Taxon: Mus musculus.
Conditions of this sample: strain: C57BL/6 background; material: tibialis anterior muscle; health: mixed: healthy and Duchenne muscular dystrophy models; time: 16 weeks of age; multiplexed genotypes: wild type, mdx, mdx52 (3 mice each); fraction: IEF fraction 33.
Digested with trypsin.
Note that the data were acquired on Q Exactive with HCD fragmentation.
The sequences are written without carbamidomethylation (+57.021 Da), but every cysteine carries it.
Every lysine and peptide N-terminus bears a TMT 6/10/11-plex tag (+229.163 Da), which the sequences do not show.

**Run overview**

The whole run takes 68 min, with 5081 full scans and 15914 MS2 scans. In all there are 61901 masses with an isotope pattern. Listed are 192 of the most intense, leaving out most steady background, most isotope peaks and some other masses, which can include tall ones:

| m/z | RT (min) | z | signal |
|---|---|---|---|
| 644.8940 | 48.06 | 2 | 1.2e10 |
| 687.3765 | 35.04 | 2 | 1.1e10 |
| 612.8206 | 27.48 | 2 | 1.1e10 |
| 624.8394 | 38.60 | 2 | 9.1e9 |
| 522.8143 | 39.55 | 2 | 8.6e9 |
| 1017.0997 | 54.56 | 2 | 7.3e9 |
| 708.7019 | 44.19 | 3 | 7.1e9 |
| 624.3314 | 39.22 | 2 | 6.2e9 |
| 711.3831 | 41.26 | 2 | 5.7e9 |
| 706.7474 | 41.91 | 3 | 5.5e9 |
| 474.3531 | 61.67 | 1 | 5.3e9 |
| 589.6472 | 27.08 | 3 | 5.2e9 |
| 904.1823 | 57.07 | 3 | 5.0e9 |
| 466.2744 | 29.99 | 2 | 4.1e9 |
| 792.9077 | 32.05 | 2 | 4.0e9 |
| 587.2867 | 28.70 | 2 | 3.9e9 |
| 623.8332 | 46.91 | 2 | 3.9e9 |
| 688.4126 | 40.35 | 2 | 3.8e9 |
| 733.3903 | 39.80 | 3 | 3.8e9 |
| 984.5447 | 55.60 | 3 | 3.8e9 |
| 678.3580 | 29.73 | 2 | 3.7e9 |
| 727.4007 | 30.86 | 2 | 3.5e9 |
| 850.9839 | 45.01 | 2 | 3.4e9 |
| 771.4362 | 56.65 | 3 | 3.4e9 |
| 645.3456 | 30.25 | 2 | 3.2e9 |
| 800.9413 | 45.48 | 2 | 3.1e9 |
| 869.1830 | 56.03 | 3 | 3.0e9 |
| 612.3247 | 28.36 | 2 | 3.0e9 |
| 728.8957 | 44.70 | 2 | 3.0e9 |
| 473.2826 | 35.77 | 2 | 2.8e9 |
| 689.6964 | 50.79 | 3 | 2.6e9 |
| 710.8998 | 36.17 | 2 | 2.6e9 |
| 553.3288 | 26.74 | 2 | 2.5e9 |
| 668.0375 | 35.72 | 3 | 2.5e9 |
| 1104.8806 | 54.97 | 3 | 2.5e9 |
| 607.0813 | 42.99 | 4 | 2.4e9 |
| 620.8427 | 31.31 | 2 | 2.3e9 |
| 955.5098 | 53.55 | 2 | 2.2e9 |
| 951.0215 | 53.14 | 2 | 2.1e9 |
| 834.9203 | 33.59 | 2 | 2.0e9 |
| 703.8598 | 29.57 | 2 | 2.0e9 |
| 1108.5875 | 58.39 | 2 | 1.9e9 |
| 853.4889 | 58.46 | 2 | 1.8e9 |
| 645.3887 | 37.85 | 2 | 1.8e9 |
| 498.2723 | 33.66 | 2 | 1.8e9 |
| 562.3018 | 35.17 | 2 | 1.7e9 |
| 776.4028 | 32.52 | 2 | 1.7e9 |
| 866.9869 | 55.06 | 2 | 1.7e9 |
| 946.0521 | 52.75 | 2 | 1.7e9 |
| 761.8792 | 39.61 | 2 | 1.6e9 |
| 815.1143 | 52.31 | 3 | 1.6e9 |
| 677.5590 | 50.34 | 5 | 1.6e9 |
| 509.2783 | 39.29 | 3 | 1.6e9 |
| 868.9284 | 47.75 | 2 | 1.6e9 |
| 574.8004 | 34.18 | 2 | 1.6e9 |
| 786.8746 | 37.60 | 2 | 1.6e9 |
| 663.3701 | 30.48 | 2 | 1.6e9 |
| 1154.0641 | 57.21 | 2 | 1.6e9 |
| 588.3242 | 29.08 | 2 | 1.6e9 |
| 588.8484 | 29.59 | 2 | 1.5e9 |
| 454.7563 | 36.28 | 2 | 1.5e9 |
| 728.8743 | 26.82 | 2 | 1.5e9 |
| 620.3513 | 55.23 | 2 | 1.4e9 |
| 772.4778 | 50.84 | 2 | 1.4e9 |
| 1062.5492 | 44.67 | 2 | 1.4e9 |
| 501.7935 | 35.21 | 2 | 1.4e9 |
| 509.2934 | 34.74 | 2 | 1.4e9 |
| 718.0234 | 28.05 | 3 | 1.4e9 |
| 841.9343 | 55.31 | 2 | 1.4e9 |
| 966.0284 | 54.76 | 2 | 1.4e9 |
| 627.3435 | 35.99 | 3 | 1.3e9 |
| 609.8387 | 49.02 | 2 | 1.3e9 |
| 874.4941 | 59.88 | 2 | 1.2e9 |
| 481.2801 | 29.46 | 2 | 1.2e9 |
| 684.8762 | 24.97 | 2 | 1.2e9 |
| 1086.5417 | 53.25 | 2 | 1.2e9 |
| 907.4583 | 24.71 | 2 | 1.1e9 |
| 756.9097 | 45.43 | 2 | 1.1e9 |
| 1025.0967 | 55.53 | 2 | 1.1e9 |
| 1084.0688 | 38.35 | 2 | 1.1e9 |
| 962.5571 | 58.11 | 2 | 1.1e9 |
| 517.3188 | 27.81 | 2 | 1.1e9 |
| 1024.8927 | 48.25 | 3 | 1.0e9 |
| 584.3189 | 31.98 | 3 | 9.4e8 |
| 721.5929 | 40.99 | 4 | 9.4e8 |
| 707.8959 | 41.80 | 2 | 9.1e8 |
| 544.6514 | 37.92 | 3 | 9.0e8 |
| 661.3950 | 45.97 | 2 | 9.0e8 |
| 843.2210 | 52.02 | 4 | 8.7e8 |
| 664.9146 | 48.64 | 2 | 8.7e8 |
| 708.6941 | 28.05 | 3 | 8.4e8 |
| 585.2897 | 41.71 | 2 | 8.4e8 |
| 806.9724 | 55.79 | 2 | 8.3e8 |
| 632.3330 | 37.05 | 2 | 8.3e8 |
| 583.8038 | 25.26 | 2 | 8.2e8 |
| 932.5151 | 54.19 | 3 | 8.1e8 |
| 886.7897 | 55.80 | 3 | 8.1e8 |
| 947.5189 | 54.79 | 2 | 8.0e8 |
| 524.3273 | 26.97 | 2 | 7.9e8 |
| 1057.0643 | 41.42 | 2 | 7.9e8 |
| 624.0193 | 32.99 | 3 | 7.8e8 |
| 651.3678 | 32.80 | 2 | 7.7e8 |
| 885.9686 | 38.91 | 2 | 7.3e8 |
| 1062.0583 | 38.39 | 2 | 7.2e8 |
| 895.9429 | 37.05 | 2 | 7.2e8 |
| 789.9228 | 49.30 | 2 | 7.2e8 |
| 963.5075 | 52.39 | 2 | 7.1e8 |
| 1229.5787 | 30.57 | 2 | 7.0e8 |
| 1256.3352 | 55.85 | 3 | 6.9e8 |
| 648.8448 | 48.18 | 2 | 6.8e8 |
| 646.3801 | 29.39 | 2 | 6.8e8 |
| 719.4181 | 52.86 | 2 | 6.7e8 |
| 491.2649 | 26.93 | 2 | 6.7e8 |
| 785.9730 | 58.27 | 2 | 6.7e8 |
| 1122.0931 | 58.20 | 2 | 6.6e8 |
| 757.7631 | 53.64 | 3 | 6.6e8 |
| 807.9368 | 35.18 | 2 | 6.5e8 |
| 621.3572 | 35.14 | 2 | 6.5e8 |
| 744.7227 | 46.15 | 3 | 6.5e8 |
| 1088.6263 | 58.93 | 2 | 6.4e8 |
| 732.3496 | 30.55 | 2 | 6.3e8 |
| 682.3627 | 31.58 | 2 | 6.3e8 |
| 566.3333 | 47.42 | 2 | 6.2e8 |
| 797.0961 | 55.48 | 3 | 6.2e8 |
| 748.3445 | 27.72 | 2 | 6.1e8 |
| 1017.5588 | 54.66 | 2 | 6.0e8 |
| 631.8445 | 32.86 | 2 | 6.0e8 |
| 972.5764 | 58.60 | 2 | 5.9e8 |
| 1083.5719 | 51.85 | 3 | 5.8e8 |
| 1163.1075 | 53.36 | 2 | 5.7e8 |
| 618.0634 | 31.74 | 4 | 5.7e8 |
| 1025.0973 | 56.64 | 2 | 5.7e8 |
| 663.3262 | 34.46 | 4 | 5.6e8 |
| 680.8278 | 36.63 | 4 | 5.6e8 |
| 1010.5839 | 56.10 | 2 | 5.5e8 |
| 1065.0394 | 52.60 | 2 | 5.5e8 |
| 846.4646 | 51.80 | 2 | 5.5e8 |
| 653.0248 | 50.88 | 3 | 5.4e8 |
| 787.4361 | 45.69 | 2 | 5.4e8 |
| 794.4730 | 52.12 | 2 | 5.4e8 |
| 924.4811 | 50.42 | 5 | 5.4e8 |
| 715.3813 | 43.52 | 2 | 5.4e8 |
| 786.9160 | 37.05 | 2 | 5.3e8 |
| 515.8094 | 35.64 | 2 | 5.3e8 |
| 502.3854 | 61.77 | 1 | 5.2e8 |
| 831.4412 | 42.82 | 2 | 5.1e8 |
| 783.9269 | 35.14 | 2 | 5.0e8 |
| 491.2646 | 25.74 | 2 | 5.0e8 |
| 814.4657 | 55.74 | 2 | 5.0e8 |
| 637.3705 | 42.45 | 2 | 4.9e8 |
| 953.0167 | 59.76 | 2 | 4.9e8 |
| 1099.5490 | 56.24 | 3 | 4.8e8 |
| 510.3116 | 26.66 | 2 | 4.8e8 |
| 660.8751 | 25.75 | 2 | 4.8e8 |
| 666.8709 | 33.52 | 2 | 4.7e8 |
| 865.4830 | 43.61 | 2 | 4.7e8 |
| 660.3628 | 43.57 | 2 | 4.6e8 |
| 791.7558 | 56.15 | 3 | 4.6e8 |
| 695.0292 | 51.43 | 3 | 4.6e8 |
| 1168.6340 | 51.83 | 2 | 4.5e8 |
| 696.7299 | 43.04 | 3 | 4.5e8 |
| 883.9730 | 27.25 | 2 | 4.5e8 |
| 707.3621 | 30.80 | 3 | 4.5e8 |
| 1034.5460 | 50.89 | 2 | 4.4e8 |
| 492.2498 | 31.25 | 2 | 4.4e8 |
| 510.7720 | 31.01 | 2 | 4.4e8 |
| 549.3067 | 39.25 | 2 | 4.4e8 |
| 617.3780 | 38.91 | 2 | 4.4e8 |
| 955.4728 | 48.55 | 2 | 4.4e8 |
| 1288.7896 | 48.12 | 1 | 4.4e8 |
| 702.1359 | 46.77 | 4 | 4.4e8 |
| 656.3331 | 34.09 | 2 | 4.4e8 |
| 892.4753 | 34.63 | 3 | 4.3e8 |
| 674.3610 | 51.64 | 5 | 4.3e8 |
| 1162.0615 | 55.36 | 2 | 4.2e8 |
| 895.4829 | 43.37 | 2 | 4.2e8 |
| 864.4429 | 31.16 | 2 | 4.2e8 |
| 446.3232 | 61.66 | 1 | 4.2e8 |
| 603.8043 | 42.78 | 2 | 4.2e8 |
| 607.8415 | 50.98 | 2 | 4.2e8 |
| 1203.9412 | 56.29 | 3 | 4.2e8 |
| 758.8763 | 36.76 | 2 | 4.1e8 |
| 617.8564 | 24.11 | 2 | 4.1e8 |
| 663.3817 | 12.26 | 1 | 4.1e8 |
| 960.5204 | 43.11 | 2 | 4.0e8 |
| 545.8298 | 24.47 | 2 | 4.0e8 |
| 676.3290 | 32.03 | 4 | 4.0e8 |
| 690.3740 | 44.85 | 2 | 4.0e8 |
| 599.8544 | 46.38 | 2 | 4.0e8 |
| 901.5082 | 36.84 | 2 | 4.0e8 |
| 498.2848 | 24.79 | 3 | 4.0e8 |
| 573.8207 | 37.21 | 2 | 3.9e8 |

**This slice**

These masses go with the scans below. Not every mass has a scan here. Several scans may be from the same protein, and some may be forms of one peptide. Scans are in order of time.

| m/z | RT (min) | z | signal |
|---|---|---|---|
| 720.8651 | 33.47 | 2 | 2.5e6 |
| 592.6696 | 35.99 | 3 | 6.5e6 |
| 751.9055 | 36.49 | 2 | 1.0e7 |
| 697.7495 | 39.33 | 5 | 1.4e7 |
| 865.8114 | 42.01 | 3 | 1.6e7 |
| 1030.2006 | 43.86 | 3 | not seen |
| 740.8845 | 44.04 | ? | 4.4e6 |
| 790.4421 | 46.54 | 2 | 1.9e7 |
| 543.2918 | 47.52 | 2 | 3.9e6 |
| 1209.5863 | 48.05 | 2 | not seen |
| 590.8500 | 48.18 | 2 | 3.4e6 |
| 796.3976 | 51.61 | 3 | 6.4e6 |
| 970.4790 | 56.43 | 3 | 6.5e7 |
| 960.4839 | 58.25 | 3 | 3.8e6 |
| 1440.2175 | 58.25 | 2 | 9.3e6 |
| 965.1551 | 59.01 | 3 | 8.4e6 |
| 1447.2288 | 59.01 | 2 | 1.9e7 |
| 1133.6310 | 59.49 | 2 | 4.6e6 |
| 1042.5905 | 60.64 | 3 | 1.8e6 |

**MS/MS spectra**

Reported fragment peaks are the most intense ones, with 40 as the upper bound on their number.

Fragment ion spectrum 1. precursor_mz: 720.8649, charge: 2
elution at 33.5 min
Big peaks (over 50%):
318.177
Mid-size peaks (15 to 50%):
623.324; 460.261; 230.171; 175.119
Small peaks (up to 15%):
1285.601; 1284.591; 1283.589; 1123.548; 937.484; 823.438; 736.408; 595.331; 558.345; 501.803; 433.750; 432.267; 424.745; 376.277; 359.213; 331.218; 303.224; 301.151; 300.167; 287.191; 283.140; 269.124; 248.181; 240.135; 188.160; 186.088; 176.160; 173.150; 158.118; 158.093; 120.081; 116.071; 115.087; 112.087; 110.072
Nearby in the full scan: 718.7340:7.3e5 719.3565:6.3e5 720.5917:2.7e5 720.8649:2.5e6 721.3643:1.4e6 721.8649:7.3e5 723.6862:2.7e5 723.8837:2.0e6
Possible peptides:
#1 TEYLSNADE(me)R, probability 0.90
From: Cytoplasmic dynein 1 heavy chain 1 (Dync1h1, Q9JHU4)
Ion assignments: y2 318.177, intact tag 230.171, y1 175.119, b3 623.324, b2 460.261, b8 1123.548, b1 331.218, y2-NH3 301.151, b4 736.408, y2-H2O 300.167, y1-NH3 158.093, a3 595.331, a2 432.267, b6 937.484, a1 303.224, imm. R-NH3 112.087, int. NA 186.088, b5 823.438

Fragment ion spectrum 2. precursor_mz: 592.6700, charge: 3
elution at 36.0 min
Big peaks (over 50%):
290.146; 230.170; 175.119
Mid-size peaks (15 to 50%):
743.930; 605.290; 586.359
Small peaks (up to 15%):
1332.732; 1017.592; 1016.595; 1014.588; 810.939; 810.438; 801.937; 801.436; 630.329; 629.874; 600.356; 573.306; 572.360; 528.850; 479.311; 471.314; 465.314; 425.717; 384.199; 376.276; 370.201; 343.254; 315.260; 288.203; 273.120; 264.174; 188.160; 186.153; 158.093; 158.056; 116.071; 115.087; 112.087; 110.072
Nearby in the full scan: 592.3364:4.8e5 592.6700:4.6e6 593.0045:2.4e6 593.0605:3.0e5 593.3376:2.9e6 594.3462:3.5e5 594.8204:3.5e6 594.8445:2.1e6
Possible peptides:
#1 IQEKVDSIDDR, probability 0.99
From: Spectrin beta chain, non-erythrocytic 1 (Sptbn1, Q62261)
Ion assignments: y2 290.146, y1 175.119, intact tag 230.170, b6²⁺ 586.359, y5 605.290, b9²⁺ 743.930, b1 343.254, y1-NH3 158.093, a1 315.260, y2-NH3 273.120, b7²⁺ 629.874, b4²⁺ 479.311, b3 600.356, imm. R-NH3 112.087, b2 471.314, b5²⁺ 528.850, a3 572.360

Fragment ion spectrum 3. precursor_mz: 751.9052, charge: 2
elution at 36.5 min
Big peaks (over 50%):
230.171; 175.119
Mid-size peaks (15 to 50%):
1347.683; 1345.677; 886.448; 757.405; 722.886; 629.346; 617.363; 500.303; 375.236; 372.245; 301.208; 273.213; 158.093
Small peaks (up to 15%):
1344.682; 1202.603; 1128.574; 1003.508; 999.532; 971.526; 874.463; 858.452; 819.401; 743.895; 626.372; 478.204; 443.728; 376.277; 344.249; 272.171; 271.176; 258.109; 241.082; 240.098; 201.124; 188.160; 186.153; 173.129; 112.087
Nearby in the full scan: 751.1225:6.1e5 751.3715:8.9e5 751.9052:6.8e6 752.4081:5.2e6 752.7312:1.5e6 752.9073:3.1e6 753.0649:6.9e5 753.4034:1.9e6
Possible peptides:
#1 AAQEQELESLR, probability 0.99
From: Coiled-coil domain-containing protein 22 (Ccdc22, Q9JIG7)
Ion assignments: intact tag 230.171, y1 175.119, b1 301.208, b6 886.448, y3 375.236, b3 500.303, b2 372.245, b4 629.346, a1 273.213, y5 617.363, b5 757.405, y1-NH3 158.093, int. SL-CO 173.129, y10 1202.603, b7 999.532, y7 874.463, a6 858.452, a2 344.249, b8 1128.574, int. QE 258.109, y2-NH3 271.176, int. SL 201.124, y8 1003.508, int. QE-H2O 240.098, imm. R-NH3 112.087

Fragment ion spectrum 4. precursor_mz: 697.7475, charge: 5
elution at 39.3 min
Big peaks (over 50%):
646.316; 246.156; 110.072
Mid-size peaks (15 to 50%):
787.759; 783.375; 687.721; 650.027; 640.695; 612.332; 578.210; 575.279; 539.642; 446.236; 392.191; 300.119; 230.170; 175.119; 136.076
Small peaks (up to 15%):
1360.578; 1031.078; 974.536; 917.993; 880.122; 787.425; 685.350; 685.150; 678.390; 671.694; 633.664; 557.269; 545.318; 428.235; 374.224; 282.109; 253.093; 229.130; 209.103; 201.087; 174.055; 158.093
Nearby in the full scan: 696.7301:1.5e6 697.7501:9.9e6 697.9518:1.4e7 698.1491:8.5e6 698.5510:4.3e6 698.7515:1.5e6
Possible peptides:
#1 M(ox)DKEETKDW(diox)ILPSDYDHAEAEAR, probability 0.35
From: Calumenin (Calu, O35887), if the peptide is right
Ion assignments: imm. H 110.072, y2 246.156, y6 646.316, y5 575.279, intact tag 230.170, y4 446.236, y1 175.119, y7²⁺ 392.191, imm. Y 136.076, y7 783.375, int. PSDYD 578.210, int. PSD 300.119, b2-CH4SO 428.235, y1-NH3 158.093, int. HA 209.103, y2-NH3 229.130, int. AE 201.087, b9³⁺ 633.664, y5-H2O 557.269, int. DH 253.093, int. PSD-H2O 282.109, y12 1360.578

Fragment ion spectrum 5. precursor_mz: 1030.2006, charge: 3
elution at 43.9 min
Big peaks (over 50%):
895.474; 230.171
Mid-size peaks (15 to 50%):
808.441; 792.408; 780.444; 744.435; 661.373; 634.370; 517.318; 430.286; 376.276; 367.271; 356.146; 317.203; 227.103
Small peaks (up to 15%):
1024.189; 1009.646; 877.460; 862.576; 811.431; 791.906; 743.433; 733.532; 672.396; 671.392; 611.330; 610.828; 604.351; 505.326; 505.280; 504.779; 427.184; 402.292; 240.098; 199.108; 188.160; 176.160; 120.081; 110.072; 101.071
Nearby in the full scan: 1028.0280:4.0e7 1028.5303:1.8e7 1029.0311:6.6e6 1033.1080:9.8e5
Possible peptides:
#1 SLSSGFSPEEAQQQDEEFEKK isolated at M+1, probability 0.98
From: 182 kDa tankyrase-1-binding protein (Tnks1bp1, P58871)
Ion assignments: intact tag 230.171, b7 895.474, b1 317.203, b6 808.441, y1 376.276, b5 661.373, int. PE 227.103, y6²⁺ 634.370, b2 430.286, a6 780.444, b3 517.318, y2²⁺ 367.271, int. PEE 356.146, b4 604.351, int. PE-CO 199.108, y2 733.532, a2 402.292, y4²⁺ 505.326, y9-NH3²⁺ 811.431, y4 1009.646, p-NH3³⁺ 1024.189, imm. F 120.081, b7-H2O 877.460, int. PEEA 427.184, y3 862.576, imm. Q 101.071

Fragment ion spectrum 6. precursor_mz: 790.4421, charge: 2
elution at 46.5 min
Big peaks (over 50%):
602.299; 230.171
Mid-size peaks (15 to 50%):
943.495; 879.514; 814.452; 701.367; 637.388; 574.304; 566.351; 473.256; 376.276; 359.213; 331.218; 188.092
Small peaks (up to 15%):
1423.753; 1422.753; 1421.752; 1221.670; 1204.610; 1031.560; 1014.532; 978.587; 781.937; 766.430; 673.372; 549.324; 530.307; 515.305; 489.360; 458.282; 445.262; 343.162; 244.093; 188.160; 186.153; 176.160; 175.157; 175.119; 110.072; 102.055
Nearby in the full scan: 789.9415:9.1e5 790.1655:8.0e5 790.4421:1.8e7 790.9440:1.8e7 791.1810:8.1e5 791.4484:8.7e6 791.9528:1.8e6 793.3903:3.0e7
Possible peptides:
#1 ENEVLEAW(kyn)K, probability 0.90
From: Spectrin beta chain, non-erythrocytic 1 (Sptbn1, Q62261)
Ion assignments: intact tag 230.171, b3 602.299, y1 376.276, b1 359.213, b4 701.367, y3 637.388, b6 943.495, a3 574.304, b5 814.452, a1 331.218, y5 879.514, y2 566.351, b2 473.256, y2-NH3 549.324, y4 766.430, b7 1014.532, a4 673.372, y6 978.587, int. NE 244.093, int. NEV 343.162, y8 1221.670, imm. E 102.055, b8 1204.610, a2 445.262

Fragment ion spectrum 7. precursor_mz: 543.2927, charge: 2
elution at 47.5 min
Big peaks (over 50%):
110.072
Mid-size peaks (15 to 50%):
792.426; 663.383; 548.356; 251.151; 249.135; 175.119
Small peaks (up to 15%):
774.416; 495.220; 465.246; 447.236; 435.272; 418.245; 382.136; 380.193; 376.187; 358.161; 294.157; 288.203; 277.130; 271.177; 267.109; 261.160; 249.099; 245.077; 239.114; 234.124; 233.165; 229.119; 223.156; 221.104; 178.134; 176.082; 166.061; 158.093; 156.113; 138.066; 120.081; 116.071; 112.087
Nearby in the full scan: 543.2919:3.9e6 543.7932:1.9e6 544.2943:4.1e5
Possible peptides: unidentified

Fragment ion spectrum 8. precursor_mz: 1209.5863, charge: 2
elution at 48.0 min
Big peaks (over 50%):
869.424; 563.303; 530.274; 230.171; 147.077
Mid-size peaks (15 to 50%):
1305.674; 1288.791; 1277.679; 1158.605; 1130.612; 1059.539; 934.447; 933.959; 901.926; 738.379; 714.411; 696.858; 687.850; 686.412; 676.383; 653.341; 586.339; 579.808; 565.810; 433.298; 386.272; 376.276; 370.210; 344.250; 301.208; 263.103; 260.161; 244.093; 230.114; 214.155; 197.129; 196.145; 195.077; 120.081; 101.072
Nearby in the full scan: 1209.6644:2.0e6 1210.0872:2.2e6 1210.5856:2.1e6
Possible peptides:
#1 RAGAEGSSNVFSM(ox)FDQTQIQ, probability 0.90
From: Myosin regulatory light chain 11 (Myl11, P97457)
Ion assignments: intact tag 230.171, y1 147.077, imm. F 120.081, b10²⁺ 579.808, y2 260.161, a10 1130.612, b9 1059.539, b1 386.272, b5 714.411, b12²⁺ 696.858, b11²⁺ 653.341, imm. Q 101.072, b12-H2O²⁺ 687.850, b10 1158.605, a5 686.412, b11 1305.674, y3-H2O 370.210, a11 1277.679

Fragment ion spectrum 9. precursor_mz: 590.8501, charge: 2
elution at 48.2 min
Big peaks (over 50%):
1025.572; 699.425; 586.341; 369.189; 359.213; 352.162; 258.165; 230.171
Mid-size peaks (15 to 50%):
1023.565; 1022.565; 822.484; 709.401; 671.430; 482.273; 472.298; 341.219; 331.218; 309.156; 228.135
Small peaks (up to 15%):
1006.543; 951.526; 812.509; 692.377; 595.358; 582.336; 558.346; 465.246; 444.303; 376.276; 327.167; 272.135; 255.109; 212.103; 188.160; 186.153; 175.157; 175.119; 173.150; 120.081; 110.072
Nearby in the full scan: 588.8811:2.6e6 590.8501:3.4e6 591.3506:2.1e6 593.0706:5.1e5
Possible peptides:
#1 EINLLPD(-h2o)R, probability 0.90
From: [Pyruvate dehydrogenase (acetyl-transferring)] kinase isozyme 2, mitochondrial (Pdk2, Q9JK42)
Ion assignments: y3-NH3 352.162, b3 586.341, intact tag 230.171, b1 359.213, y3 369.189, b4 699.425, y7 822.484, a1 331.218, b2 472.298, a4 671.430, int. IN 228.135, int. INL 341.219, y6 709.401, y4 482.273, y2-NH3 255.109, b5 812.509, y5 595.358, y4-NH3 465.246, a2 444.303, y1 175.119, p-NH3²⁺ 582.336, y6-NH3 692.377, a3 558.346, y2 272.135

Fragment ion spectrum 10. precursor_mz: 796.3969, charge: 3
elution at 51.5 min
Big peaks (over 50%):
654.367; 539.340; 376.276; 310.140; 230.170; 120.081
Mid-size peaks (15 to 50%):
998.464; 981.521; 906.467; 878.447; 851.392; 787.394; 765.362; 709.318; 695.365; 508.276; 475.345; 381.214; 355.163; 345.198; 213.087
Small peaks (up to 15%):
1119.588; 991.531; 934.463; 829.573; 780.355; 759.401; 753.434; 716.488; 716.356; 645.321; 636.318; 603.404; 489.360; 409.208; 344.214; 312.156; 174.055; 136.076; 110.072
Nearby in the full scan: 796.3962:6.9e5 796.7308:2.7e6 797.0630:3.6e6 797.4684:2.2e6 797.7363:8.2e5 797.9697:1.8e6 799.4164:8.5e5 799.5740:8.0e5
Possible peptides:
#1 NM(ox)W(diox)AAFPPDVGGNVDYK, probability 0.90
From: Myosin regulatory light chain 11 (Myl11, P97457)
Ion assignments: imm. F 120.081, y1 376.276, y2 539.340, intact tag 230.170, int. PPD 310.140, y3 654.367, b5 851.392, int. PD 213.087, b5-CH4SO 787.394, y11²⁺ 695.365, b6 998.464, y7 981.521, b3 709.318, int. PPDV 409.208, b4 780.355, b6-CH4SO 934.463, b4-CH4SO 716.356, y4 753.434, b1 344.214, int. PDV 312.156, imm. Y 136.076, b3-CH4SO 645.321

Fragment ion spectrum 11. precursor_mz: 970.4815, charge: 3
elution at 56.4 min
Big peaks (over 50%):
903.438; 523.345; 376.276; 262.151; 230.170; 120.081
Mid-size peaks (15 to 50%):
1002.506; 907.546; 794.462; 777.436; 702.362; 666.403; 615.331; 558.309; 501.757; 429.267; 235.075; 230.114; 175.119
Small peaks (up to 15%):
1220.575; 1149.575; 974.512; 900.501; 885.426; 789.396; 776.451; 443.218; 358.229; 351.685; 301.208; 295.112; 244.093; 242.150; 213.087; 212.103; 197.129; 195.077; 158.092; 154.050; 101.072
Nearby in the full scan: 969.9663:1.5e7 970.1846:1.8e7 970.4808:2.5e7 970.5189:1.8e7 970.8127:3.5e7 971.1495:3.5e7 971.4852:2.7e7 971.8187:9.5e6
Possible peptides:
#1 AGAEGSSNVFSM(ox)FDQTQIQE(me)FK, probability 0.90
From: Myosin regulatory light chain 11 (Myl11, P97457)
Ion assignments: y1 376.276, y2 523.345, intact tag 230.170, b8 903.438, imm. F 120.081, y3 666.403, y4 794.462, b9 1002.506, b4 558.309, y5 907.546, y4-NH3 777.436, b3 429.267, int. QT 230.114, int. SM(ox) 235.075, b5 615.331, b6 702.362, int. QT-H2O 212.103, imm. Q 101.072, y4-H2O 776.451, b7 789.396, b2 358.229, b10 1149.575, a9 974.512, b1 301.208, int. DQ 244.093, int. QI 242.150, int. M(ox)F 295.112, b8-H2O 885.426

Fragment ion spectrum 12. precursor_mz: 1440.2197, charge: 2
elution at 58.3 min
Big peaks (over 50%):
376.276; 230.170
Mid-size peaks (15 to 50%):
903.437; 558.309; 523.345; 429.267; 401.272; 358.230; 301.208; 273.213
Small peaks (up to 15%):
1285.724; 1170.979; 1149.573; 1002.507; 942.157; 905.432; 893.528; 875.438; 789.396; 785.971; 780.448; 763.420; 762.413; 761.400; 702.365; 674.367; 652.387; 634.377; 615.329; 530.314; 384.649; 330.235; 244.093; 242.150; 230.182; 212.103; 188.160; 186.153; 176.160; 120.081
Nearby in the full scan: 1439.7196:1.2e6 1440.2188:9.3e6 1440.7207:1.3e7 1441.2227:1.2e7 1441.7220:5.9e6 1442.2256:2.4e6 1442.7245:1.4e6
Relative to scan 11, this peptide measures about 30.00 Da lighter. Shared peaks include that scan's b5, b6, b7, b8, b9, b10, y1 and y2.
Possible peptides:
#1 AGAEGSSNVFSMFDQTQIQEFK, probability 0.99
From: Myosin regulatory light chain 11 (Myl11, P97457)
Ion assignments: intact tag 230.170, y1 376.276, b8 903.437, b2 358.230, y2 523.345, b4 558.309, b1 301.208, b3 429.267, a1 273.213, a3 401.272, y4 780.448, b5 615.329, y3 652.387, b9 1002.507, imm. F 120.081, y5 893.528, a4 530.314, y4-NH3 763.420, a6 674.367, b7 789.396, b10 1149.573, a8 875.438, b6 702.365, y3-H2O 634.377, int. DQ 244.093, a7 761.400, a2 330.235, int. QI 242.150

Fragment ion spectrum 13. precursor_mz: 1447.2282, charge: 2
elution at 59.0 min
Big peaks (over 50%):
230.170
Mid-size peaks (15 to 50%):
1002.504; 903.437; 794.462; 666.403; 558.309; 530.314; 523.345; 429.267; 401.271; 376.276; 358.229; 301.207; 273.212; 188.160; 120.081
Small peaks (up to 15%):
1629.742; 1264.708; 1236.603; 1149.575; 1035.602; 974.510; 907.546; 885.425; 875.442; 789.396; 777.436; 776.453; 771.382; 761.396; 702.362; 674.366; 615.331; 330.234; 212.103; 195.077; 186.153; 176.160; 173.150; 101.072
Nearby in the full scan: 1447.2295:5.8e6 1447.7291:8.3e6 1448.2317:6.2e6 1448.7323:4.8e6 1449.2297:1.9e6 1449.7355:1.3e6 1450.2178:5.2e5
Against scan 12, the neutral mass is about 14.02 Da heavier. Shared peaks include that scan's b5, b6, b7, b8, b9, b10, y1 and y2. Shifted by that mass: scan 12's y3 to 666.403, y4 to 794.462, y5 to 907.546.
Possible peptides:
#1 AGAEGSSNVFSMFDQTQIQE(me)FK, probability 0.90
From: Myosin regulatory light chain 11 (Myl11, P97457)
Ion assignments: intact tag 230.170, y1 376.276, b8 903.437, b4 558.309, b1 301.207, y2 523.345, b2 358.229, b3 429.267, a3 401.271, y3 666.403, imm. F 120.081, a4 530.314, b9 1002.504, a1 273.212, y4 794.462, b5 615.331, b6 702.362, a6 674.366, a9 974.510, y4-NH3 777.436, y5 907.546, b7 789.396, b10 1149.575, a8 875.442, a2 330.234, b7-H2O 771.382, b11 1236.603, y4-H2O 776.453, b8-H2O 885.425, imm. Q 101.072, a7 761.396, b14 1629.742, y6 1035.602, y8 1264.708

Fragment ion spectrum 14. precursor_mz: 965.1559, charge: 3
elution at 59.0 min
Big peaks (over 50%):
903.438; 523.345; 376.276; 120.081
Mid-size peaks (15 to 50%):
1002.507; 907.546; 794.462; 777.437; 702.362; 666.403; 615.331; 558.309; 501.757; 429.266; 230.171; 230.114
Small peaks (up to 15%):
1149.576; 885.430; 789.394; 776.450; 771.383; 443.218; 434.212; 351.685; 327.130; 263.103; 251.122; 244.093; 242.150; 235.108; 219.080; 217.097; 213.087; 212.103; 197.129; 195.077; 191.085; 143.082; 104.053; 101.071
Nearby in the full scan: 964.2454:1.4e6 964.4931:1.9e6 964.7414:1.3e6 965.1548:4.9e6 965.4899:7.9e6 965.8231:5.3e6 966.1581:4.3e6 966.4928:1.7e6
Same neutral mass as scan 13, in a different charge state and at about the same time. The peaks in common include that scan's b8, b9, b10, y1, y2, y3, y4 and y5.
Possible peptides:
#1 AGAEGSSNVFSMFDQTQIQE(me)FK, probability 0.90
From: Myosin regulatory light chain 11 (Myl11, P97457)
Ion assignments: y1 376.276, y2 523.345, imm. F 120.081, b8 903.438, y3 666.403, intact tag 230.171, y4 794.462, b4 558.309, b9 1002.507, b5 615.331, b3 429.266, y5 907.546, int. QT 230.114, y4-NH3 777.437, b6 702.362, imm. M 104.053, int. FD 263.103, int. QT-H2O 212.103, int. DQ 244.093, b7 789.394, imm. Q 101.071, int. QI 242.150, int. SM-CO 191.085, y4-H2O 776.450, int. FS 235.108, b7-H2O 771.383, int. FS-H2O 217.097, int. SM 219.080, b10 1149.576, b8-H2O 885.430

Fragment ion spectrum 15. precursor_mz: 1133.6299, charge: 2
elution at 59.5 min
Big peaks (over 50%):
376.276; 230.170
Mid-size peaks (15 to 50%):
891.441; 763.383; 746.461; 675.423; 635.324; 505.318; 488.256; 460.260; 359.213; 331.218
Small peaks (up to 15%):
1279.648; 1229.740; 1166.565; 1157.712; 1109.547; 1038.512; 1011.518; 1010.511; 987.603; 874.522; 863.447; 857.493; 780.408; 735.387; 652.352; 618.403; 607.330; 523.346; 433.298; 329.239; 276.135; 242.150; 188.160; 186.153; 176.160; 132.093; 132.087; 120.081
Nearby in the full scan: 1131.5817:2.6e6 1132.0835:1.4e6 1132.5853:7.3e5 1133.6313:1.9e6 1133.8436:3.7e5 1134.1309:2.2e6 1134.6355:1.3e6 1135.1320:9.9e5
Possible peptides:
#1 EEFQQFAGLLQAGIEK, probability 0.99
From: Quinone oxidoreductase (Cryz, P47199)
Ion assignments: intact tag 230.170, y1 376.276, b2 488.256, b1 359.213, y4 675.423, b5 891.441, y5 746.461, y2 505.318, a1 331.218, b4 763.383, b3 635.324, a2 460.260, a3 607.330, imm. F 120.081, y6 874.522, b6 1038.512, y7 987.603, y6-NH3 857.493, b8 1166.565, b7 1109.547, a4 735.387, y9 1157.712, y3 618.403, b9 1279.648, a5 863.447, int. LQ 242.150, a6+i 1011.518, int. FQ 276.135, a6 1010.511

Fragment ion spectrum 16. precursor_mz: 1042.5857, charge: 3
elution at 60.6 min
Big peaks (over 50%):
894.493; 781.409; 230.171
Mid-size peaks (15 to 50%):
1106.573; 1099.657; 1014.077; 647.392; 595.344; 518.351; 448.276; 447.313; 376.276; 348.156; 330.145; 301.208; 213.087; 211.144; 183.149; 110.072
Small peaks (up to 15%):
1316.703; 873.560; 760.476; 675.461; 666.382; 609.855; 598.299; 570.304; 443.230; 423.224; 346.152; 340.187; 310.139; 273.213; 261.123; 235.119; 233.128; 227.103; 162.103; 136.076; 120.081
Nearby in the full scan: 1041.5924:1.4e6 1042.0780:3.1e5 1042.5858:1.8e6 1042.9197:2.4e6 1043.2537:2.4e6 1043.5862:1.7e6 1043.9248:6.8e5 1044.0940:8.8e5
Possible peptides:
#1 AFFADLPDPLIPYSLHPELLEAAK, probability 0.99
From: Rho GTPase-activating protein 5 (Arhgap5, P97393)
Ion assignments: b5 781.409, intact tag 230.171, b6 894.493, y1 376.276, y8 1099.657, imm. H 110.072, b8 1106.573, int. PD 213.087, y3 518.351, int. LP-CO 183.149, b1 301.208, int. PYS-H2O 330.145, y4 647.392, y2 447.313, int. LP 211.144, b3 595.344, b2 448.276, int. PYS 348.156, int. PYSLH 598.299, int. HP 235.119, int. PY-CO 233.128, int. PE 227.103, int. PY 261.123, b4 666.382, a1 273.213, int. LPDP 423.224, y6 873.560, int. PEL 340.187, y5 760.476, imm. Y 136.076, int. PDP 310.139, b10 1316.703, y9-H2O²⁺ 609.855, imm. F 120.081

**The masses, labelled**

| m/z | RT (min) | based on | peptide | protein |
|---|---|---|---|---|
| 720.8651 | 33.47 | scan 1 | TEYLSNADE(me)R | Dync1h1 |
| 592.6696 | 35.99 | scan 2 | IQEKVDSIDDR | Sptbn1 |
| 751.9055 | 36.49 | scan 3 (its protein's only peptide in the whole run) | AAQEQELESLR | Ccdc22 (rests on one peptide) |
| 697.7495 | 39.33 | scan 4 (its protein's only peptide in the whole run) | M(ox)DKEETKDW(diox)ILPSDYDHAEAEAR (only a guess) | Calu, if the peptide is right (rests on one peptide) |
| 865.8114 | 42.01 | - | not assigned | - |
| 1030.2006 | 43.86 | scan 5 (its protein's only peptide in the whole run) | SLSSGFSPEEAQQQDEEFEKK isolated at M+1 | Tnks1bp1 (rests on one peptide) |
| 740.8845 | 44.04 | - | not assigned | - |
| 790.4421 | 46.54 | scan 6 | ENEVLEAW(kyn)K | Sptbn1 |
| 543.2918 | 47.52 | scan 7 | not assigned | - |
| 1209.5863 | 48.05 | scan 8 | RAGAEGSSNVFSM(ox)FDQTQIQ | Myl11 |
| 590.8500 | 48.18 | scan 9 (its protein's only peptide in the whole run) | EINLLPD(-h2o)R | Pdk2 (rests on one peptide) |
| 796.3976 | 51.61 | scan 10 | NM(ox)W(diox)AAFPPDVGGNVDYK | Myl11 |
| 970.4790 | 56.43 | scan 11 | AGAEGSSNVFSM(ox)FDQTQIQE(me)FK | Myl11 |
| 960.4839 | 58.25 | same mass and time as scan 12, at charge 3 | AGAEGSSNVFSMFDQTQIQEFK | Myl11 |
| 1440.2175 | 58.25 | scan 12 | AGAEGSSNVFSMFDQTQIQEFK | Myl11 |
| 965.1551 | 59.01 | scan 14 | AGAEGSSNVFSMFDQTQIQE(me)FK | Myl11 |
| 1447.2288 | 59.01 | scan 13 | AGAEGSSNVFSMFDQTQIQE(me)FK | Myl11 |
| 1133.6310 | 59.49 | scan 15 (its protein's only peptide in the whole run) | EEFQQFAGLLQAGIEK | Cryz (rests on one peptide) |
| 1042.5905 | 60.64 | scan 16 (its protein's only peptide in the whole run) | AFFADLPDPLIPYSLHPELLEAAK | Arhgap5 (rests on one peptide) |

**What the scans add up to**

- Scans 2 and 6: 2 peptides of Spectrin beta chain, non-erythrocytic 1 (Sptbn1, Q62261). These scans cover residues 1246-1256 and 1886-1894 of its 2363 residues.
- Scans 8, 10, 11, 12, 13 and 14: 3 peptides of Myosin regulatory light chain 11 (Myl11, P97457). These scans cover residues 9-31 and 138-154 of its 169 residues.